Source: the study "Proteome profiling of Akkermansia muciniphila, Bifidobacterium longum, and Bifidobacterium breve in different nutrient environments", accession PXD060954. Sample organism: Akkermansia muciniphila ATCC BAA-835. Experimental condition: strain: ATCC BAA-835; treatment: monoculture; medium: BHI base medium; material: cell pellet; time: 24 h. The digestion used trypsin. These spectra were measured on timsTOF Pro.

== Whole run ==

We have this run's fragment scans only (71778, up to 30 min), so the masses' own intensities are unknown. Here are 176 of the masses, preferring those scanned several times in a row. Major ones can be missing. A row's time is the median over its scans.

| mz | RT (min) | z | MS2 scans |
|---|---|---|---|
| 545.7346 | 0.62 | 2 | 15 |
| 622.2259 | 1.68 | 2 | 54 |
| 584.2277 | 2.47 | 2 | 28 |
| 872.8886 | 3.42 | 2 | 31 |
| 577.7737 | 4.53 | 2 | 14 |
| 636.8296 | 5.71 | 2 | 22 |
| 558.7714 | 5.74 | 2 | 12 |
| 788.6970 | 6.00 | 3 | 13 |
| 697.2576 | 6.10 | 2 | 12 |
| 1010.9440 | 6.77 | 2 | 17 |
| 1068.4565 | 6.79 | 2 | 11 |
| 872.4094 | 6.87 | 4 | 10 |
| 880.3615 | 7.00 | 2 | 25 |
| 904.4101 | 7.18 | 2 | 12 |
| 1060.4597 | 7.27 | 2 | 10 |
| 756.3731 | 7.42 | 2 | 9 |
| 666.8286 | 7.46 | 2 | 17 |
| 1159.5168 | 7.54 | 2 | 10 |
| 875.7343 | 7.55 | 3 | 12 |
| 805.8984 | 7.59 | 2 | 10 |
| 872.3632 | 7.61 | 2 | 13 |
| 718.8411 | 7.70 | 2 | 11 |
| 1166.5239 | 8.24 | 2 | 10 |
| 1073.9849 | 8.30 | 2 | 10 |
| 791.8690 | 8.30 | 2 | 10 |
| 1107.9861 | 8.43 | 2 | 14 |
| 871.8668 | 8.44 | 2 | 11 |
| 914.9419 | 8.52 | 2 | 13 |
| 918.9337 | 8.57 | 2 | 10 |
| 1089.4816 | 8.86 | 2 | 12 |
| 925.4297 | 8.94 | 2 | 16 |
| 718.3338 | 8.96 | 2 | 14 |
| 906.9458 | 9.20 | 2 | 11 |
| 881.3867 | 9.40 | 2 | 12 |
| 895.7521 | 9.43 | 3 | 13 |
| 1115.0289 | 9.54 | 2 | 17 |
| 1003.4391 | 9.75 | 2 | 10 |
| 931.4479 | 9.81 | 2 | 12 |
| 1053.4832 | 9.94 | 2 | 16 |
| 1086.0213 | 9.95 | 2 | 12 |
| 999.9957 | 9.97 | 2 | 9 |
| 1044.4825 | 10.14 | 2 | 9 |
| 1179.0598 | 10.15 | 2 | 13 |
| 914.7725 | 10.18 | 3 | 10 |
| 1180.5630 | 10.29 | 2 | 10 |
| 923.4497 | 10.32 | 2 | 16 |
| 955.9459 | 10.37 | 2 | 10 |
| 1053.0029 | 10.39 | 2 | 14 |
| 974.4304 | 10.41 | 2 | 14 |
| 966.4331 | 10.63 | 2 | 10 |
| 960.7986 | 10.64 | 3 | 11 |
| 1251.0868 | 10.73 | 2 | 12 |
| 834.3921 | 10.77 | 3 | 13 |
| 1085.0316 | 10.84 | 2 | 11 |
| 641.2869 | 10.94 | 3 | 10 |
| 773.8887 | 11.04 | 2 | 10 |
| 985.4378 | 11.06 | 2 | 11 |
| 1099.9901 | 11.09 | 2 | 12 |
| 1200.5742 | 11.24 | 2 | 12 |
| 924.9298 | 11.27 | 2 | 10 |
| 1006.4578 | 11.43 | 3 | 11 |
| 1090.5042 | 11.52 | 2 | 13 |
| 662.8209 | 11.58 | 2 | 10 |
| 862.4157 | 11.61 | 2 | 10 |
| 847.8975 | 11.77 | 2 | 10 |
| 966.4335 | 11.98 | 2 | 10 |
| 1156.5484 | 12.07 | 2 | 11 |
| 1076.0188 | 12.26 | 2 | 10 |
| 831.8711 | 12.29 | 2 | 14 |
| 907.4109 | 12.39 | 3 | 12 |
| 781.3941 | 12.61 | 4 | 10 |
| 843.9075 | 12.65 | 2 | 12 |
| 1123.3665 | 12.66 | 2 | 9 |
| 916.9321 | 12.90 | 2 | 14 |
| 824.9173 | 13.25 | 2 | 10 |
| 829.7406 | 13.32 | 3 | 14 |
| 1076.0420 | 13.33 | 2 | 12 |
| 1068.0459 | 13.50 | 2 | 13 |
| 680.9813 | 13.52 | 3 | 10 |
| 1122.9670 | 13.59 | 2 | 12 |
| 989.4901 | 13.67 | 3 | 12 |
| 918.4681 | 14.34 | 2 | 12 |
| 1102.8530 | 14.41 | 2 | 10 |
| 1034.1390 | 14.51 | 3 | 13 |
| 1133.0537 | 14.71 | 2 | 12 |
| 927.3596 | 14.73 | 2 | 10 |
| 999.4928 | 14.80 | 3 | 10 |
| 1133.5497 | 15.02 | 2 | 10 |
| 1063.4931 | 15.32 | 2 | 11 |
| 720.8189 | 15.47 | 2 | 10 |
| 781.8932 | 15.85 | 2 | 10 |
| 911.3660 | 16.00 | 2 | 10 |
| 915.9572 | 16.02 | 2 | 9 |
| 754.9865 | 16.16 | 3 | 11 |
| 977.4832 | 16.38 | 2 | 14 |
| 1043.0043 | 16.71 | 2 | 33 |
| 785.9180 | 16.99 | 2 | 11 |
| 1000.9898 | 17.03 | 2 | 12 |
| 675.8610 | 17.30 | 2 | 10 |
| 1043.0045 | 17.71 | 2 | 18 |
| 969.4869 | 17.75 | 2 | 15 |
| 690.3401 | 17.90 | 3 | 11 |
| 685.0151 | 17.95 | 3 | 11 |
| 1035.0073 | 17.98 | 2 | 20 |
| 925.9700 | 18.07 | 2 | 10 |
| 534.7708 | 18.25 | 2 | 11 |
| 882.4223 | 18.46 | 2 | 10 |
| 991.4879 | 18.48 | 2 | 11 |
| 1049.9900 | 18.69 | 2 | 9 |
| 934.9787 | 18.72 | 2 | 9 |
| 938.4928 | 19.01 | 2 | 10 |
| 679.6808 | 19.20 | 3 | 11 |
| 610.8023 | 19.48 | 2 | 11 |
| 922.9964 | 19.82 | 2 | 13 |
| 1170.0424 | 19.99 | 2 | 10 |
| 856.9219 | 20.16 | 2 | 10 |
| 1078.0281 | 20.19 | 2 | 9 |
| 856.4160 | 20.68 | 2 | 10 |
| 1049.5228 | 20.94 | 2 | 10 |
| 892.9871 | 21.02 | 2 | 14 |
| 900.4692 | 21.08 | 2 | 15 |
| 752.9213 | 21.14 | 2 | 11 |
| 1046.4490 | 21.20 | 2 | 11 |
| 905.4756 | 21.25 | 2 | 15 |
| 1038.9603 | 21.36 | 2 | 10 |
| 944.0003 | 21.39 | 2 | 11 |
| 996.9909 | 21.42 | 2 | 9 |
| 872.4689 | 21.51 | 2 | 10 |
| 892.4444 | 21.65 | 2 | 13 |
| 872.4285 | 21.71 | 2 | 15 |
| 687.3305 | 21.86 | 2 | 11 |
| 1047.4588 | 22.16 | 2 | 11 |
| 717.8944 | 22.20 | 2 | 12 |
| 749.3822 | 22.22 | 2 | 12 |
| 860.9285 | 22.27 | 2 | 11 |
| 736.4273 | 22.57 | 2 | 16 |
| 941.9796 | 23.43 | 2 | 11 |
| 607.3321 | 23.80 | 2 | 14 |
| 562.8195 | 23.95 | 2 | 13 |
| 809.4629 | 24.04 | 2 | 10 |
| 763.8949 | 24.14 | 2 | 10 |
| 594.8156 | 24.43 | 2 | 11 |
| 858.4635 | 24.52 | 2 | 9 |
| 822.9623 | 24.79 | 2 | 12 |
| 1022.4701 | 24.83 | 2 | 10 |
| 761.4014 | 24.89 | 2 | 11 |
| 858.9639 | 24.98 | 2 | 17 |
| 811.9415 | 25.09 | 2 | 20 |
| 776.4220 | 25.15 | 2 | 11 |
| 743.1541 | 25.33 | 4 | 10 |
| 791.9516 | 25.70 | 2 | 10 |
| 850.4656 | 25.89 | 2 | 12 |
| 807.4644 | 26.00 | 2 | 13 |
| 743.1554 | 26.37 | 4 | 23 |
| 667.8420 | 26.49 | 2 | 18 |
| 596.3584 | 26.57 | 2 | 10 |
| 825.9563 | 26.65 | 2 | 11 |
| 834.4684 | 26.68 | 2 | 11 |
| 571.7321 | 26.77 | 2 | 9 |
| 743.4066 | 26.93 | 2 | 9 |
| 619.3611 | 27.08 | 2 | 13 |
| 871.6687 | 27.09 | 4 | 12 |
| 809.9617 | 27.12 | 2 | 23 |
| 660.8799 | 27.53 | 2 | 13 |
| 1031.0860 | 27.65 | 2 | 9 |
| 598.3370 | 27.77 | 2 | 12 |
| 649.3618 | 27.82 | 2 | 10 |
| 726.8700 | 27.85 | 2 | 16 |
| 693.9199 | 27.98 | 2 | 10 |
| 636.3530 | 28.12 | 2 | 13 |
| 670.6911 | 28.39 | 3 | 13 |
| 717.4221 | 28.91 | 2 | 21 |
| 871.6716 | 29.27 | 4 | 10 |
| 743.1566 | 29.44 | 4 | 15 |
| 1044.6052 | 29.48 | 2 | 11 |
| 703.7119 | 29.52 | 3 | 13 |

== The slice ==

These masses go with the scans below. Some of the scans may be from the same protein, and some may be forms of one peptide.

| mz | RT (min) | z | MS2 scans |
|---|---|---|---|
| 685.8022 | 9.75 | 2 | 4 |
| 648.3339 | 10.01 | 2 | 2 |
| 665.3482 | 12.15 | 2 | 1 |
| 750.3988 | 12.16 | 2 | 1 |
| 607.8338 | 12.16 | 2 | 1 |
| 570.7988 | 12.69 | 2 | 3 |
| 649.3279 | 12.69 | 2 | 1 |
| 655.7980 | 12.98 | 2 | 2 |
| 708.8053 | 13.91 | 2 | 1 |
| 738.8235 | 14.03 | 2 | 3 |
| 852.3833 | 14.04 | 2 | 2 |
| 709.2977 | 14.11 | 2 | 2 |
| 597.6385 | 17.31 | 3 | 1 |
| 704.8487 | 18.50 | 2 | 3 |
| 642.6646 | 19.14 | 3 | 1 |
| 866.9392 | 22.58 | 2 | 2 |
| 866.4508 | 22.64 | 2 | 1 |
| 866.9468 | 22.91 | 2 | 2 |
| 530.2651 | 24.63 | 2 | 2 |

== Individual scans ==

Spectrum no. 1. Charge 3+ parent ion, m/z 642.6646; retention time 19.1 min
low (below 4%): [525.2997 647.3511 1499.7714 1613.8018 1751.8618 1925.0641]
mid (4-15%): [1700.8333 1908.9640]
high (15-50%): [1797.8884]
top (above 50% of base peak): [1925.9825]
Possible identities:
1. KPSNYATDVFRPLFDR (prob. 0.90)
Peak identities: precursor (1925.9825); y15 (1797.8884); y14 (1700.8333); y13 (1613.8018); y8^2+ (525.2997); b15 (1751.8618); y12 (1499.7714); y5 (647.3511)

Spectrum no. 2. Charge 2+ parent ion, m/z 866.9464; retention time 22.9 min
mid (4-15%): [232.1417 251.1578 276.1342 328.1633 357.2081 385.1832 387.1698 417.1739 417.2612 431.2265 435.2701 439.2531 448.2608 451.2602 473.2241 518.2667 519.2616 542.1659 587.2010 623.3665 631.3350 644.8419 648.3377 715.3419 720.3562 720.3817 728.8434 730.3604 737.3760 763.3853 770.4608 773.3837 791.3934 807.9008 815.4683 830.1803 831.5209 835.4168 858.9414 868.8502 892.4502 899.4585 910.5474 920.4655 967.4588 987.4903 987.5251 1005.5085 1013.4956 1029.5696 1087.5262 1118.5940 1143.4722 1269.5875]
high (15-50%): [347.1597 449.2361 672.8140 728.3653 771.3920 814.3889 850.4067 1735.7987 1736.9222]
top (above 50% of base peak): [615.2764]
Possible identities:
1. TLSFSIADGILPGNN(+0.98)GR (prob. 0.55)
2. TLSFSIADGILPGNNGR(+0.98) (prob. 0.10)
The doubt is over which residue is modified.
Peak identities for the leading candidate: y6 (615.2764); y7 (728.3653); y3 (347.1597); b4 (449.2361); y16-17^2+ (807.9008); b8 (835.4168); y2 (232.1417); b5-18 (518.2667); b6-18 (631.3350); b11 (1118.5940); b10-18 (987.5251); y10 (1013.4956); b9 (892.4502); b7 (720.3817); b10 (1005.5085); b4-18 (431.2265)

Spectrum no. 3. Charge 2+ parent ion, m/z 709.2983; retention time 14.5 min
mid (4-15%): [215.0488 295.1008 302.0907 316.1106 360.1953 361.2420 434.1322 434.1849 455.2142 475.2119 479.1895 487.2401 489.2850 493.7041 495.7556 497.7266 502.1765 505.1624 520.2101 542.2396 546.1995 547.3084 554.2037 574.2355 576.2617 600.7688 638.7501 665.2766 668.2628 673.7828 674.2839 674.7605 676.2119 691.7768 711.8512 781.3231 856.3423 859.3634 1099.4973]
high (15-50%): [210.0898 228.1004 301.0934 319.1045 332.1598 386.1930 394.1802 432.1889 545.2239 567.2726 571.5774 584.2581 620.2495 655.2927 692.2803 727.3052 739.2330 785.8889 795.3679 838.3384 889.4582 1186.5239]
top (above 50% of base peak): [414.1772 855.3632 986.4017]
Possible identities:
1. AC(+57.02)SIMQC(+57.02)TDGFK (prob. 0.99)
Peak identities: y8 (986.4017); y7 (855.3632); b4-18 (414.1772); y6 (727.3052); y5 (567.2726); b4 (432.1889); y10 (1186.5239); y7-17 (838.3384); b3-18 (301.0934); internal-SIM (332.1598); b5-18 (545.2239); b3 (319.1045); y9 (1099.4973); y8^2+ (493.7041); y11^2+ isotope (674.2839); internal-C(+57.02)TDG (434.1322); y11^2+ (673.7828)

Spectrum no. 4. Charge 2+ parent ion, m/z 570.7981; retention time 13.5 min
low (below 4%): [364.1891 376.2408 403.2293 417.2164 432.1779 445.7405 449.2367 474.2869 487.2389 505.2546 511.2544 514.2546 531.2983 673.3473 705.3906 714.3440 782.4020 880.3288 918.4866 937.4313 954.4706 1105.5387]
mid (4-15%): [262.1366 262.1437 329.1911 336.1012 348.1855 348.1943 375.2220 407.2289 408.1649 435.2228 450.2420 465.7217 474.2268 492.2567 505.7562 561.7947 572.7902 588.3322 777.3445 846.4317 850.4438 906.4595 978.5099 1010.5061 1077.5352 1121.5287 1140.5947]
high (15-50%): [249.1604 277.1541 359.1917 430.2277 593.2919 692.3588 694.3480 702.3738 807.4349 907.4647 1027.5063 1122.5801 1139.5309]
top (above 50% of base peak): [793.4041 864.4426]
Possible identities:
1. LYATVYAPDK (prob. 0.99)
Peak identities: y8 (864.4426); y7 (793.4041); y5 (593.2919); y3 (359.1917); a2 (249.1604); y4 (430.2277); y6 (692.3588); b2 (277.1541); y9 (1027.5063); precursor (1140.5947); y8-18 (846.4317); internal-YATV (435.2228); precursor-18^2+ (561.7947); y2 (262.1366); b3 (348.1943); b4 (449.2367); y9-18^2+ (505.2546); y9^2+ (514.2546); b7 (782.4020)
Likely interfering peptide: GMM(+15.99)LTTYPGR (2+, m/z 571.77): y3 (329.1911); b3 (336.1012); y4 (492.2567); y6 (694.3480); y7 (807.4349); y8 (954.4706)

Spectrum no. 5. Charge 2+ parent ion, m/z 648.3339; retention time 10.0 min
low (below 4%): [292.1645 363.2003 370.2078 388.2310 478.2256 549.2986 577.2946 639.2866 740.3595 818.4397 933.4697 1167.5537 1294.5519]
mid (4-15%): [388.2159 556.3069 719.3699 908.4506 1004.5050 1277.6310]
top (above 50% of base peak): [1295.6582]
Possible identities:
1. KYADVYPAPGSK (prob. 0.99)
Peak identities: precursor (1295.6582); y4 (388.2159); y6 (556.3069); y7 (719.3699); y10 (1004.5050); b8 (908.4506); b6 (740.3595); b5 (577.2946); b4 (478.2256); b2 (292.1645); y8 (818.4397); y11 (1167.5537); y4-18 (370.2078); a5 (549.2986); y9 (933.4697); b3 (363.2003)

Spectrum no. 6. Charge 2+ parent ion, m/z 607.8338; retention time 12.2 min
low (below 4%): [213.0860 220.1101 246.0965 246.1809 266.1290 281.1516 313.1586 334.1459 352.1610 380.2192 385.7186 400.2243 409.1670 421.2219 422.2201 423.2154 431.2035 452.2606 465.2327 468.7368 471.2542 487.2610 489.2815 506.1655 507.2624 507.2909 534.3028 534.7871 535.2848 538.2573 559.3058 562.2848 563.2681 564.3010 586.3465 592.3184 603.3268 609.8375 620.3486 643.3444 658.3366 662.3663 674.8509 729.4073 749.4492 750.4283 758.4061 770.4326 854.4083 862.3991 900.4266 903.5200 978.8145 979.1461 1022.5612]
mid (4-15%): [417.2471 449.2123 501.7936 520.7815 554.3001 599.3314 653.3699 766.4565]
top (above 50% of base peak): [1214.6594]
Possible identities:
1. PDVHIVHGNVK (prob. 0.99)
Peak identities: precursor (1214.6594); y7 (766.4565); y6 (653.3699); b4 (449.2123); y5 (554.3001); y9^2+ (501.7936); y4 (417.2471); y10^2+ (559.3058); y8 (903.5200); y8^2+ (452.2606); y4-17 (400.2243); internal-DVH (352.1610); b4-18 (431.2035); b10^2+ (534.7871); b6-18 (643.3444); b2 (213.0860); y2 (246.1809)

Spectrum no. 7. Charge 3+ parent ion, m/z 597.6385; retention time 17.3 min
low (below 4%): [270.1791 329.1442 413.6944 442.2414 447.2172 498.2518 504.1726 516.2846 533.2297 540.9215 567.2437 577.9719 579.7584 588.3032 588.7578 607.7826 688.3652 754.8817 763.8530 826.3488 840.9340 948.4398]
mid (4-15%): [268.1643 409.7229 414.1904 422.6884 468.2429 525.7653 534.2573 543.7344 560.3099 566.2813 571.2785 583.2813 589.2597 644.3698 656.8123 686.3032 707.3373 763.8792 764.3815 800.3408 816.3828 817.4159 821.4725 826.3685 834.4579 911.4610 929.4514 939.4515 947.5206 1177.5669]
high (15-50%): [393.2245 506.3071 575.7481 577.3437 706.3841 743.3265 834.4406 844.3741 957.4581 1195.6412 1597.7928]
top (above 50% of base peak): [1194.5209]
Possible identities:
1. RVDAEDGTLQEAIAFR (prob. 0.99)
Peak identities: y6 (706.3841); b8 (844.3741); y7 (834.4406); y5 (577.3437); y4 (506.3071); y3 (393.2245); b9 (957.4581); b7 (743.3265); y7-17 (817.4159); b8-18 (826.3685); y8 (947.5206); b5 (571.2785); b6 (686.3032); b10-18^2+ (534.2573); b9-18 (939.4515); a8 (816.3828); b8^2+ (422.6884); y5-17 (560.3099); b4 (442.2414); internal-QEA (329.1442); y6-18 (688.3652); y9-17^2+ (516.2846); b11^2+ (607.7826)

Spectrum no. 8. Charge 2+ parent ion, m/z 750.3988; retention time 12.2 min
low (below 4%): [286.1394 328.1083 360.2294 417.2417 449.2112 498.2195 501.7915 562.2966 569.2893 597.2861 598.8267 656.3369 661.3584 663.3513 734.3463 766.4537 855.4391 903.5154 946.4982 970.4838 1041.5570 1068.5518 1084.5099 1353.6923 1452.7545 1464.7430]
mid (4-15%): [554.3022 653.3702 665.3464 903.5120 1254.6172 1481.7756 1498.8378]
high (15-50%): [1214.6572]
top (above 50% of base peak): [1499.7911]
Relative to scan 6, the neutral mass is about 285.13 Da heavier. Recurring here: scan 6's y4, y5, y6, y7, y8 and y9^2+. Shifted by that mass: scan 6's b2 to 498.2195 (b5 here), b4 to 734.3463 (b7 here).
Possible identities:
1. GLDPDVHIVHGNVK (prob. 0.99)
Peak identities: precursor (1499.7911); y11 (1214.6572); y12^2+ (665.3464); y6 (653.3702); y5 (554.3022); b12 (1254.6172); y7 (766.4537); y4 (417.2417); b13 (1353.6923); b7 (734.3463); b6 (597.2861); b9 (946.4982); b3 (286.1394); y9^2+ (501.7915); internal-PDVH (449.2112); y8 (903.5154); b5 (498.2195); internal-PDVHI (562.2966); y11-18^2+ (598.8267); a6 (569.2893); y3 (360.2294); y12-18^2+ (656.3369)

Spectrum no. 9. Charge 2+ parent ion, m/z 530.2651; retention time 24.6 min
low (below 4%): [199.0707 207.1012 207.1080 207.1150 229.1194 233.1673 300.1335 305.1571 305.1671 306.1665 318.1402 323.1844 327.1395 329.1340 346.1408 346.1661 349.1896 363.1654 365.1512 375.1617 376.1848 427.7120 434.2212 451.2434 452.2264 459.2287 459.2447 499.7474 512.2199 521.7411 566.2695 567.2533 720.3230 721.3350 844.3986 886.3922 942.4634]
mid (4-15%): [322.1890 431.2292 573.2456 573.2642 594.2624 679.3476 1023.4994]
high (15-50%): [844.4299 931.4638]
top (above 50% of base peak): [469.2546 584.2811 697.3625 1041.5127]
Possible identities:
1. QSFLDFFR (prob. 0.99)
Peak identities: y4 (584.2811); y5 (697.3625); y3 (469.2546); y6 (844.4299); y7 (931.4638); b5-18 (573.2642); y2 (322.1890); y5-18 (679.3476); y3-17 (452.2264); internal-FLD (376.1848); y2-17 (305.1571); y4-17 (567.2533); b3 (363.1654); b2-17 (199.0707); b6-18 (720.3230); b4-17 (459.2287); internal-LD (229.1194); b3-17 (346.1408); y4-18 (566.2695); y5^2+ (349.1896); y3-18 (451.2434)

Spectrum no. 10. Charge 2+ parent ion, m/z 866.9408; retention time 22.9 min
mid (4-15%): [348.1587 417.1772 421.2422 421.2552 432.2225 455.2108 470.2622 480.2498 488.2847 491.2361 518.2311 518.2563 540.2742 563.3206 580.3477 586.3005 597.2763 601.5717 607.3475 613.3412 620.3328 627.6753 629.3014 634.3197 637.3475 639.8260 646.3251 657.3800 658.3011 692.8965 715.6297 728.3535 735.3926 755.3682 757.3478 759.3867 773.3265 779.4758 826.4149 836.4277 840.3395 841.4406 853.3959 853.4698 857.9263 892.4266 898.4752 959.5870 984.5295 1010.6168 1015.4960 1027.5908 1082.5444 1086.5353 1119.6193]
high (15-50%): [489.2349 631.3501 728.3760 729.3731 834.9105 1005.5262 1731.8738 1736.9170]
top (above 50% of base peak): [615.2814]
Possible identities:
1. TLSFSIADGILPGNN(+0.98)GR (prob. 0.65)
2. TLSFSIADGILPGN(+0.98)NGR (prob. 0.15)
The doubt is over which residue is modified.
Peak identities for the leading candidate: y6 (615.2814); b6-18 (631.3501); y7 (728.3760); b10 (1005.5262); b9 (892.4266); y9 (898.4752); precursor-18^2+ (857.9263); y13-17^2+ (634.3197); b5-18 (518.2563); y5 (518.2311); y8 (841.4406)

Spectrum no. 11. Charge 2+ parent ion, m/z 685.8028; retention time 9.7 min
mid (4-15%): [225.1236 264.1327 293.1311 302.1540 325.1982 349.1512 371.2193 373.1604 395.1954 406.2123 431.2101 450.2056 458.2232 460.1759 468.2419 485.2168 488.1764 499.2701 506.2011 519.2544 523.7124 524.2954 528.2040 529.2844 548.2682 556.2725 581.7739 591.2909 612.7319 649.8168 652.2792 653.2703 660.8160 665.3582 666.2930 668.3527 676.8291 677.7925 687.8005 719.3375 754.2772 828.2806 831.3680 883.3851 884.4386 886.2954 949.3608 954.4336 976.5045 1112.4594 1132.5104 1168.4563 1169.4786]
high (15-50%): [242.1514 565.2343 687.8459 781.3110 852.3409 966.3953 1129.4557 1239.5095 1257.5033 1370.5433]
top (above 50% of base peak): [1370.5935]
Possible identities:
1. IQYNAESDGSMR (prob. 0.99)
Peak identities: precursor (1370.5935); y9 (966.3953); b2 (242.1514); y11 (1257.5033); y11-18 (1239.5095); y10 (1129.4557); y7 (781.3110); y8 (852.3409); y5 (565.2343); y6 (652.2792); b4 (519.2544); b2-17 (225.1236); internal-YNA (349.1512); y9-17 (949.3608); b6 (719.3375); y4 (450.2056)

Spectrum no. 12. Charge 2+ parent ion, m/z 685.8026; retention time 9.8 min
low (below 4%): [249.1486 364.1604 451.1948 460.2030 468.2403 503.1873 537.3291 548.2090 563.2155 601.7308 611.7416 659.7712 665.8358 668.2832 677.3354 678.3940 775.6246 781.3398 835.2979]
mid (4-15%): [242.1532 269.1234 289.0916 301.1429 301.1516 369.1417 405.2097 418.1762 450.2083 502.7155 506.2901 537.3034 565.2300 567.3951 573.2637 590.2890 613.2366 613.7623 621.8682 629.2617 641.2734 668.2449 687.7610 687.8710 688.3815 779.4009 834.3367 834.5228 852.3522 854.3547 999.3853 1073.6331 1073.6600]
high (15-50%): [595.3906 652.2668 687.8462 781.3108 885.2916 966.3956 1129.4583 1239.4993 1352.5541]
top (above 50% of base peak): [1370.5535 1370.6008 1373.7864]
The same precursor as scan 11 and at about the same time. Recurring here: that scan's b2, y4, y5, y6, y7, y8, y9 and y10.
Possible identities:
1. IQYNAESDGSMR (prob. 0.99)
Peak identities: precursor (1370.6008); y11-18 (1239.4993); y9 (966.3956); y10 (1129.4583); y7 (781.3108); y6 (652.2668); y5 (565.2300); b3 (405.2097); b5 (590.2890); y4 (450.2083); b2 (242.1532); b5-17 (573.2637); y8 (852.3522); y11^2+ (629.2617); y8-18 (834.3367); y5-17 (548.2090)

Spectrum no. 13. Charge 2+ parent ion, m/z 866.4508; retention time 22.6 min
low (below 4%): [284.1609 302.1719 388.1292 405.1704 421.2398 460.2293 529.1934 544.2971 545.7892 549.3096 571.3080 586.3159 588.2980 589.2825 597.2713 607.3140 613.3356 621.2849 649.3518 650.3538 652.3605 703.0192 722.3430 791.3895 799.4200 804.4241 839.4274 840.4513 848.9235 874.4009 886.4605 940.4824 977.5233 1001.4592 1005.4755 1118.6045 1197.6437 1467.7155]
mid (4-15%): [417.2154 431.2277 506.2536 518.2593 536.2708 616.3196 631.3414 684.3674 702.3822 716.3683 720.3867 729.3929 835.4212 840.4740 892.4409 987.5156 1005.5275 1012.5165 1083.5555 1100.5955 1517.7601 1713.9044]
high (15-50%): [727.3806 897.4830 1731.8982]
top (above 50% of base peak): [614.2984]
Possible identities:
1. TLSFSIADGILPGNNGR (prob. 0.99)
Peak identities: y6 (614.2984); precursor (1731.8982); y7 (727.3806); y9 (897.4830); y11 (1083.5555); y15 (1517.7601); b10 (1005.5275); y10 (1012.5165); b6-18 (631.3414); b8 (835.4212); b10-18 (987.5156); y8 (840.4740); b7 (720.3867); b5 (536.2708); b4-18 (431.2277); b5-18 (518.2593); b9 (892.4409); b7-18 (702.3822); b11-18 (1100.5955); b3 (302.1719); b6 (649.3518); b11 (1118.6045); y6-17 (597.2713); b12-18 (1197.6437); b3-18 (284.1609); a10 (977.5233); y4 (460.2293)

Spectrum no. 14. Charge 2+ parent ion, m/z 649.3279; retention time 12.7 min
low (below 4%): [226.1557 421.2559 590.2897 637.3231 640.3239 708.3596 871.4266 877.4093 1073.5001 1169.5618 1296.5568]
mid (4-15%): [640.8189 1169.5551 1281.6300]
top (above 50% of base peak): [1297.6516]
Possible identities:
1. KPSNYATDVFR (prob. 0.98)
Peak identities: precursor (1297.6516); precursor-17^2+ (640.8189); y6 (708.3596); precursor-18^2+ (640.3239); y3 (421.2559); y5 (637.3231); y7 (871.4266); b5 (590.2897); y10 (1169.5618); b2 (226.1557); b8 (877.4093)

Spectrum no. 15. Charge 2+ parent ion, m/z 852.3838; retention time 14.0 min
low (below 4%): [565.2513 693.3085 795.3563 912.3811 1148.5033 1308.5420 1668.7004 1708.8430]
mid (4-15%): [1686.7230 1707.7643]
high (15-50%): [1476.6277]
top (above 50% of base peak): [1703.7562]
Possible identities:
1. NLPAC(+57.02)HVDTGMGFER (prob. 0.90)
Peak identities: precursor (1703.7562); y13 (1476.6277); y8 (912.3811); y11 (1308.5420); b6 (693.3085); y10 (1148.5033); internal-PAC(+57.02)HV (565.2513); y14^2+ (795.3563)

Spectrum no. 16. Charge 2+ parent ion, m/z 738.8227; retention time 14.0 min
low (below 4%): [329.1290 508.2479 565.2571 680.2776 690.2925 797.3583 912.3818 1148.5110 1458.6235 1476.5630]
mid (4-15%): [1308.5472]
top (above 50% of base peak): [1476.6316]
Against scan 15, this peptide measures about 227.12 Da lighter. The peaks in common include that scan's y8, y10 and y11.
Possible identities:
1. PAC(+57.02)HVDTGMGFER (prob. 0.99)
Peak identities: precursor (1476.6316); y11 (1308.5472); y8 (912.3818); b5 (565.2571); y10 (1148.5110); b3 (329.1290); y4 (508.2479); y12^2+ (690.2925); y7 (797.3583); b6 (680.2776)

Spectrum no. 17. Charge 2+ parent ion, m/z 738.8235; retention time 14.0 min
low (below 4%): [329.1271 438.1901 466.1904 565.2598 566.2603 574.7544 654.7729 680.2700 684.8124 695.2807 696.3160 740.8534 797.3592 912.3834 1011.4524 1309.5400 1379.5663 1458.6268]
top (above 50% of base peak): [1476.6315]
Same precursor as scan 16 and at about the same time. The peaks in common include that scan's b3, b5, b6, y7 and y8.
Possible identities:
1. PAC(+57.02)HVDTGMGFER (prob. 0.99)
Peak identities: precursor (1476.6315); y8 (912.3834); b4 (466.1904); b3 (329.1271); y7 (797.3592); y9 (1011.4524); y12 (1379.5663); y10^2+ (574.7544); b6 (680.2700); y6 (696.3160); a4 (438.1901); y11^2+ (654.7729); b5 (565.2598)

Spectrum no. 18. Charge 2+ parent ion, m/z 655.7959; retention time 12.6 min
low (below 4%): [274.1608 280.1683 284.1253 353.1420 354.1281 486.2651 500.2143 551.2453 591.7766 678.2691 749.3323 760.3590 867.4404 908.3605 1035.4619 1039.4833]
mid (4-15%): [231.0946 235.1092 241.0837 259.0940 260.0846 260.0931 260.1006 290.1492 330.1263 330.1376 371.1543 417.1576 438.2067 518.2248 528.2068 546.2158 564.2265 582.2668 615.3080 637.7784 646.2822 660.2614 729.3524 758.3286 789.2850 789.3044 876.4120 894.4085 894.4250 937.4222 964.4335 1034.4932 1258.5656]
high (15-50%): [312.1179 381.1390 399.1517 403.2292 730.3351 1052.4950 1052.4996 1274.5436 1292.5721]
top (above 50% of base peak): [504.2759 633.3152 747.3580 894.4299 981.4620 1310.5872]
Possible identities:
1. EEASFNETLDR (prob. 0.99)
Peak identities: y6 (747.3580); precursor (1310.5872); y7 (894.4299); y8 (981.4620); y4 (504.2759); y5 (633.3152); b4-18 (399.1517); y6-17 (730.3351); y3 (403.2292); y9 (1052.4996); b3-18 (312.1179); b2 (259.0940); b7-18 (789.3044); b3 (330.1263); b5-18 (546.2158); y5-18 (615.3080); b6-18 (660.2614); y8-17 (964.4335); y7-18 (876.4120); y9-18 (1034.4932); b4 (417.1576); a2 (231.0946); b5 (564.2265); y6-18 (729.3524); y2 (290.1492); b2-18 (241.0837); internal-SF (235.1092); y10-18^2+ (582.2668); y4-18 (486.2651); b6 (678.2691); y9-17 (1035.4619); b8 (908.3605)

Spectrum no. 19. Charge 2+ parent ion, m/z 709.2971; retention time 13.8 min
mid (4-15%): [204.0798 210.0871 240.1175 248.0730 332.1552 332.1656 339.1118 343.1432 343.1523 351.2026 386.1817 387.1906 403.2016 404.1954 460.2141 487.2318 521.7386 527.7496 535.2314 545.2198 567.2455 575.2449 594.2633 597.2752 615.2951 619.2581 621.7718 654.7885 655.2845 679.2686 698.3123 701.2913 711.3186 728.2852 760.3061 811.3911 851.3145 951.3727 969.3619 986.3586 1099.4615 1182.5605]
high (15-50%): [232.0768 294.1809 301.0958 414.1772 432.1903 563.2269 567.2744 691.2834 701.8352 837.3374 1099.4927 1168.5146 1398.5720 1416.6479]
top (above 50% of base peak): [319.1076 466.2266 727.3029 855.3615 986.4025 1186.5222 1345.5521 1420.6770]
Same precursor as scan 3. The peaks in common include scan 3's b3, b4, y5, y6, y7, y8, y9 and y10.
Possible identities:
1. AC(+57.02)SIMQC(+57.02)TDGFK (prob. 0.99)
Peak identities: y7 (855.3615); y8 (986.4025); y10 (1186.5222); y6 (727.3029); y4 (466.2266); b3 (319.1076); b4-18 (414.1772); y5 (567.2744); b4 (432.1903); y2 (294.1809); b3-18 (301.0958); b6 (691.2834); y10-18 (1168.5146); b2 (232.0768); y9 (1099.4927); b5 (563.2269); y3 (351.2026); a4 (404.1954); b5-18 (545.2198); b7 (851.3145); a5 (535.2314); a2 (204.0798); y8-17 (969.3619)

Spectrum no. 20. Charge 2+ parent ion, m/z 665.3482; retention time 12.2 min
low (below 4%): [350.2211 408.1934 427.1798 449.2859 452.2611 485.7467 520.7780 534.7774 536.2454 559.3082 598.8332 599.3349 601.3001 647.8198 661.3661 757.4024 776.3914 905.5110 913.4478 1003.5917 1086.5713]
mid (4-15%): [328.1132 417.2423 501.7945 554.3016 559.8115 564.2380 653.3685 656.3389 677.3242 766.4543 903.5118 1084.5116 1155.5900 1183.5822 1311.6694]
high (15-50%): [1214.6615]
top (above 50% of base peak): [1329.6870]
Compared with scan 6, this peptide measures about 115.03 Da heavier. Shared peaks include scan 6's y4, y5, y6, y7, y8, y8^2+, y9^2+ and y10^2+. Shifted by that mass: that scan's b2 to 328.1132 (b3 here), b4 to 564.2380 (b5 here).
Possible identities:
1. DPDVHIVHGNVK (prob. 0.99)
Peak identities: precursor (1329.6870); y11 (1214.6615); y7 (766.4543); y8 (903.5118); y6 (653.3685); precursor-18^2+ (656.3389); b3 (328.1132); y5 (554.3016); b11 (1183.5822); b10 (1084.5116); y9^2+ (501.7945); a11 (1155.5900); y4 (417.2423); b5 (564.2380); y10^2+ isotope (559.8115); b6 (677.3242); y8^2+ (452.2611); b7 (776.3914); y10^2+ (559.3082); b4 (427.1798); a5 (536.2454); internal-PDVHIV (661.3661); y11-18^2+ isotope (599.3349); internal-VHIV (449.2859); b8 (913.4478); y11-18^2+ (598.8332)

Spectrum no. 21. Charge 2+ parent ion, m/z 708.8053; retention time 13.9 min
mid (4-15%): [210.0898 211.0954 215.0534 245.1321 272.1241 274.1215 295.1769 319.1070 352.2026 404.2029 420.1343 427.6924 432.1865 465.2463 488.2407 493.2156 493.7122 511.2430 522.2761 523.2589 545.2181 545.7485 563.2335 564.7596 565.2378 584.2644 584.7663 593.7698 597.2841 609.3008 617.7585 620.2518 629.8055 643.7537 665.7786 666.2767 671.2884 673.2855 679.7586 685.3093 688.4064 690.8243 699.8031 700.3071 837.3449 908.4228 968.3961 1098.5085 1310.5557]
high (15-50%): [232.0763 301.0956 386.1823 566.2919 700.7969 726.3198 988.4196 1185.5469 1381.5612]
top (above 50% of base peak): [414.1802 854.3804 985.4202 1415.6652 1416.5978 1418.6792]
Possible identities:
1. AC(+57.02)SIMQC(+57.02)TNGFK (prob. 0.99)
Peak identities: precursor (1416.5978); y8 (985.4202); y7 (854.3804); b4-18 (414.1802); y10 (1185.5469); b2 (232.0763); y6 (726.3198); b3-18 (301.0956); y5 (566.2919); b3 (319.1070); y11^2+ (673.2855); precursor-18^2+ isotope (700.3071); y4 (465.2463); precursor-18^2+ (699.8031); b5 (563.2335); y8-17 (968.3961); y10-17^2+ (584.7663); y10-18^2+ (584.2644); b5-18 (545.2181); y7-17 (837.3449); y9 (1098.5085); b4 (432.1865); y7^2+ (427.6924); internal-MQC(+57.02) (420.1343); y8^2+ (493.2156); internal-IM (245.1321)

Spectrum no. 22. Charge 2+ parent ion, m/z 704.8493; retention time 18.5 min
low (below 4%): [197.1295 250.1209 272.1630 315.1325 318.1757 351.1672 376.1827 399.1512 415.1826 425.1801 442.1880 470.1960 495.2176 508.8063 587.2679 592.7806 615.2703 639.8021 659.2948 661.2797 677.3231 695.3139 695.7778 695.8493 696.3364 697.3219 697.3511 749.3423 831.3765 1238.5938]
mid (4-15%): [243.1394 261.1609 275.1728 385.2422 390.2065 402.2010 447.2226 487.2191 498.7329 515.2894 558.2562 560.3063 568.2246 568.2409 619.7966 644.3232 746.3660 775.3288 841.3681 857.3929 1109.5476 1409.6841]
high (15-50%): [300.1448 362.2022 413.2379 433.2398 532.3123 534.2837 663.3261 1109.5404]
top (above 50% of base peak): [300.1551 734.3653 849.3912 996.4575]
Possible identities:
1. GLELFDAETASAGK (prob. 0.99)
Peak identities: y9 (849.3912); y10 (996.4575); b3 (300.1551); y8 (734.3653); y7 (663.3261); y6 (534.2837); b4 (413.2379); y4 (362.2022); a5 (532.3123); y5 (433.2398); b5 (560.3063); y11 (1109.5476); y12^2+ (619.7966); internal-LFDA (447.2226); b7 (746.3660); internal-LF (261.1609); b8-18 (857.3929); y10^2+ (498.7329); y3 (275.1728); a4 (385.2422); precursor-18^2+ (695.8493); y9-18 (831.3765); precursor-17^2+ (696.3364); internal-LFD (376.1827); y12 (1238.5938); a3 (272.1630)

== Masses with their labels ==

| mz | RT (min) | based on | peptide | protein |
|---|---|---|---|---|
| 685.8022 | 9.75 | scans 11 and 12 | IQYNAESDGSMR | alaS |
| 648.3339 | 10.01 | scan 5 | KYADVYPAPGSK | alaS |
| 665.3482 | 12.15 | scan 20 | DPDVHIVHGNVK | alaS |
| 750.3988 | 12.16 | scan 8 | GLDPDVHIVHGNVK | alaS |
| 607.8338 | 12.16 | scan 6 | PDVHIVHGNVK | alaS |
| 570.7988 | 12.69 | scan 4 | LYATVYAPDK | alaS |
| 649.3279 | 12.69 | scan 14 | KPSNYATDVFR | alaS |
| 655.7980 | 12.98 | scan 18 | EEASFNETLDR | alaS |
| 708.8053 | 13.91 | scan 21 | AC(+57.02)SIMQC(+57.02)TNGFK | alaS |
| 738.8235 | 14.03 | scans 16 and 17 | PAC(+57.02)HVDTGMGFER | alaS |
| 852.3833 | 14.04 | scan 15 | NLPAC(+57.02)HVDTGMGFER | alaS |
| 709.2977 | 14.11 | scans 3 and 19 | AC(+57.02)SIMQC(+57.02)TDGFK | alaS (or a close relative) |
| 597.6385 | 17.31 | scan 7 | RVDAEDGTLQEAIAFR | alaS |
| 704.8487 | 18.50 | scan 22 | GLELFDAETASAGK | alaS |
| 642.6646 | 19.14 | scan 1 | KPSNYATDVFRPLFDR | alaS |
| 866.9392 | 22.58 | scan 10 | TLSFSIADGILPGNN(+0.98)GR (uncertain) | alaS, if the peptide is right |
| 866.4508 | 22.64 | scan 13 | TLSFSIADGILPGNNGR | alaS |
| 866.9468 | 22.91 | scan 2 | TLSFSIADGILPGNN(+0.98)GR (uncertain) | alaS, if the peptide is right |
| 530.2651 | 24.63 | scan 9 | QSFLDFFR | alaS |

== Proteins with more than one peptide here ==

- Scans 1, 3, 4, 5, 6, 7, 8, 9, 11, 12, 13, 14, 15, 16, 17, 18, 19, 20, 21 and 22: 17 peptides of Alanine--tRNA ligase (alaS, B2UKT4). These scans cover residues 9-16, 126-135, 159-172, 221-259, 264-279, 287-314, 322-338 and 395-419 of its 942 residues. 1 of the peptides could also come from a close relative. Scans 2 and 10 may belong here too.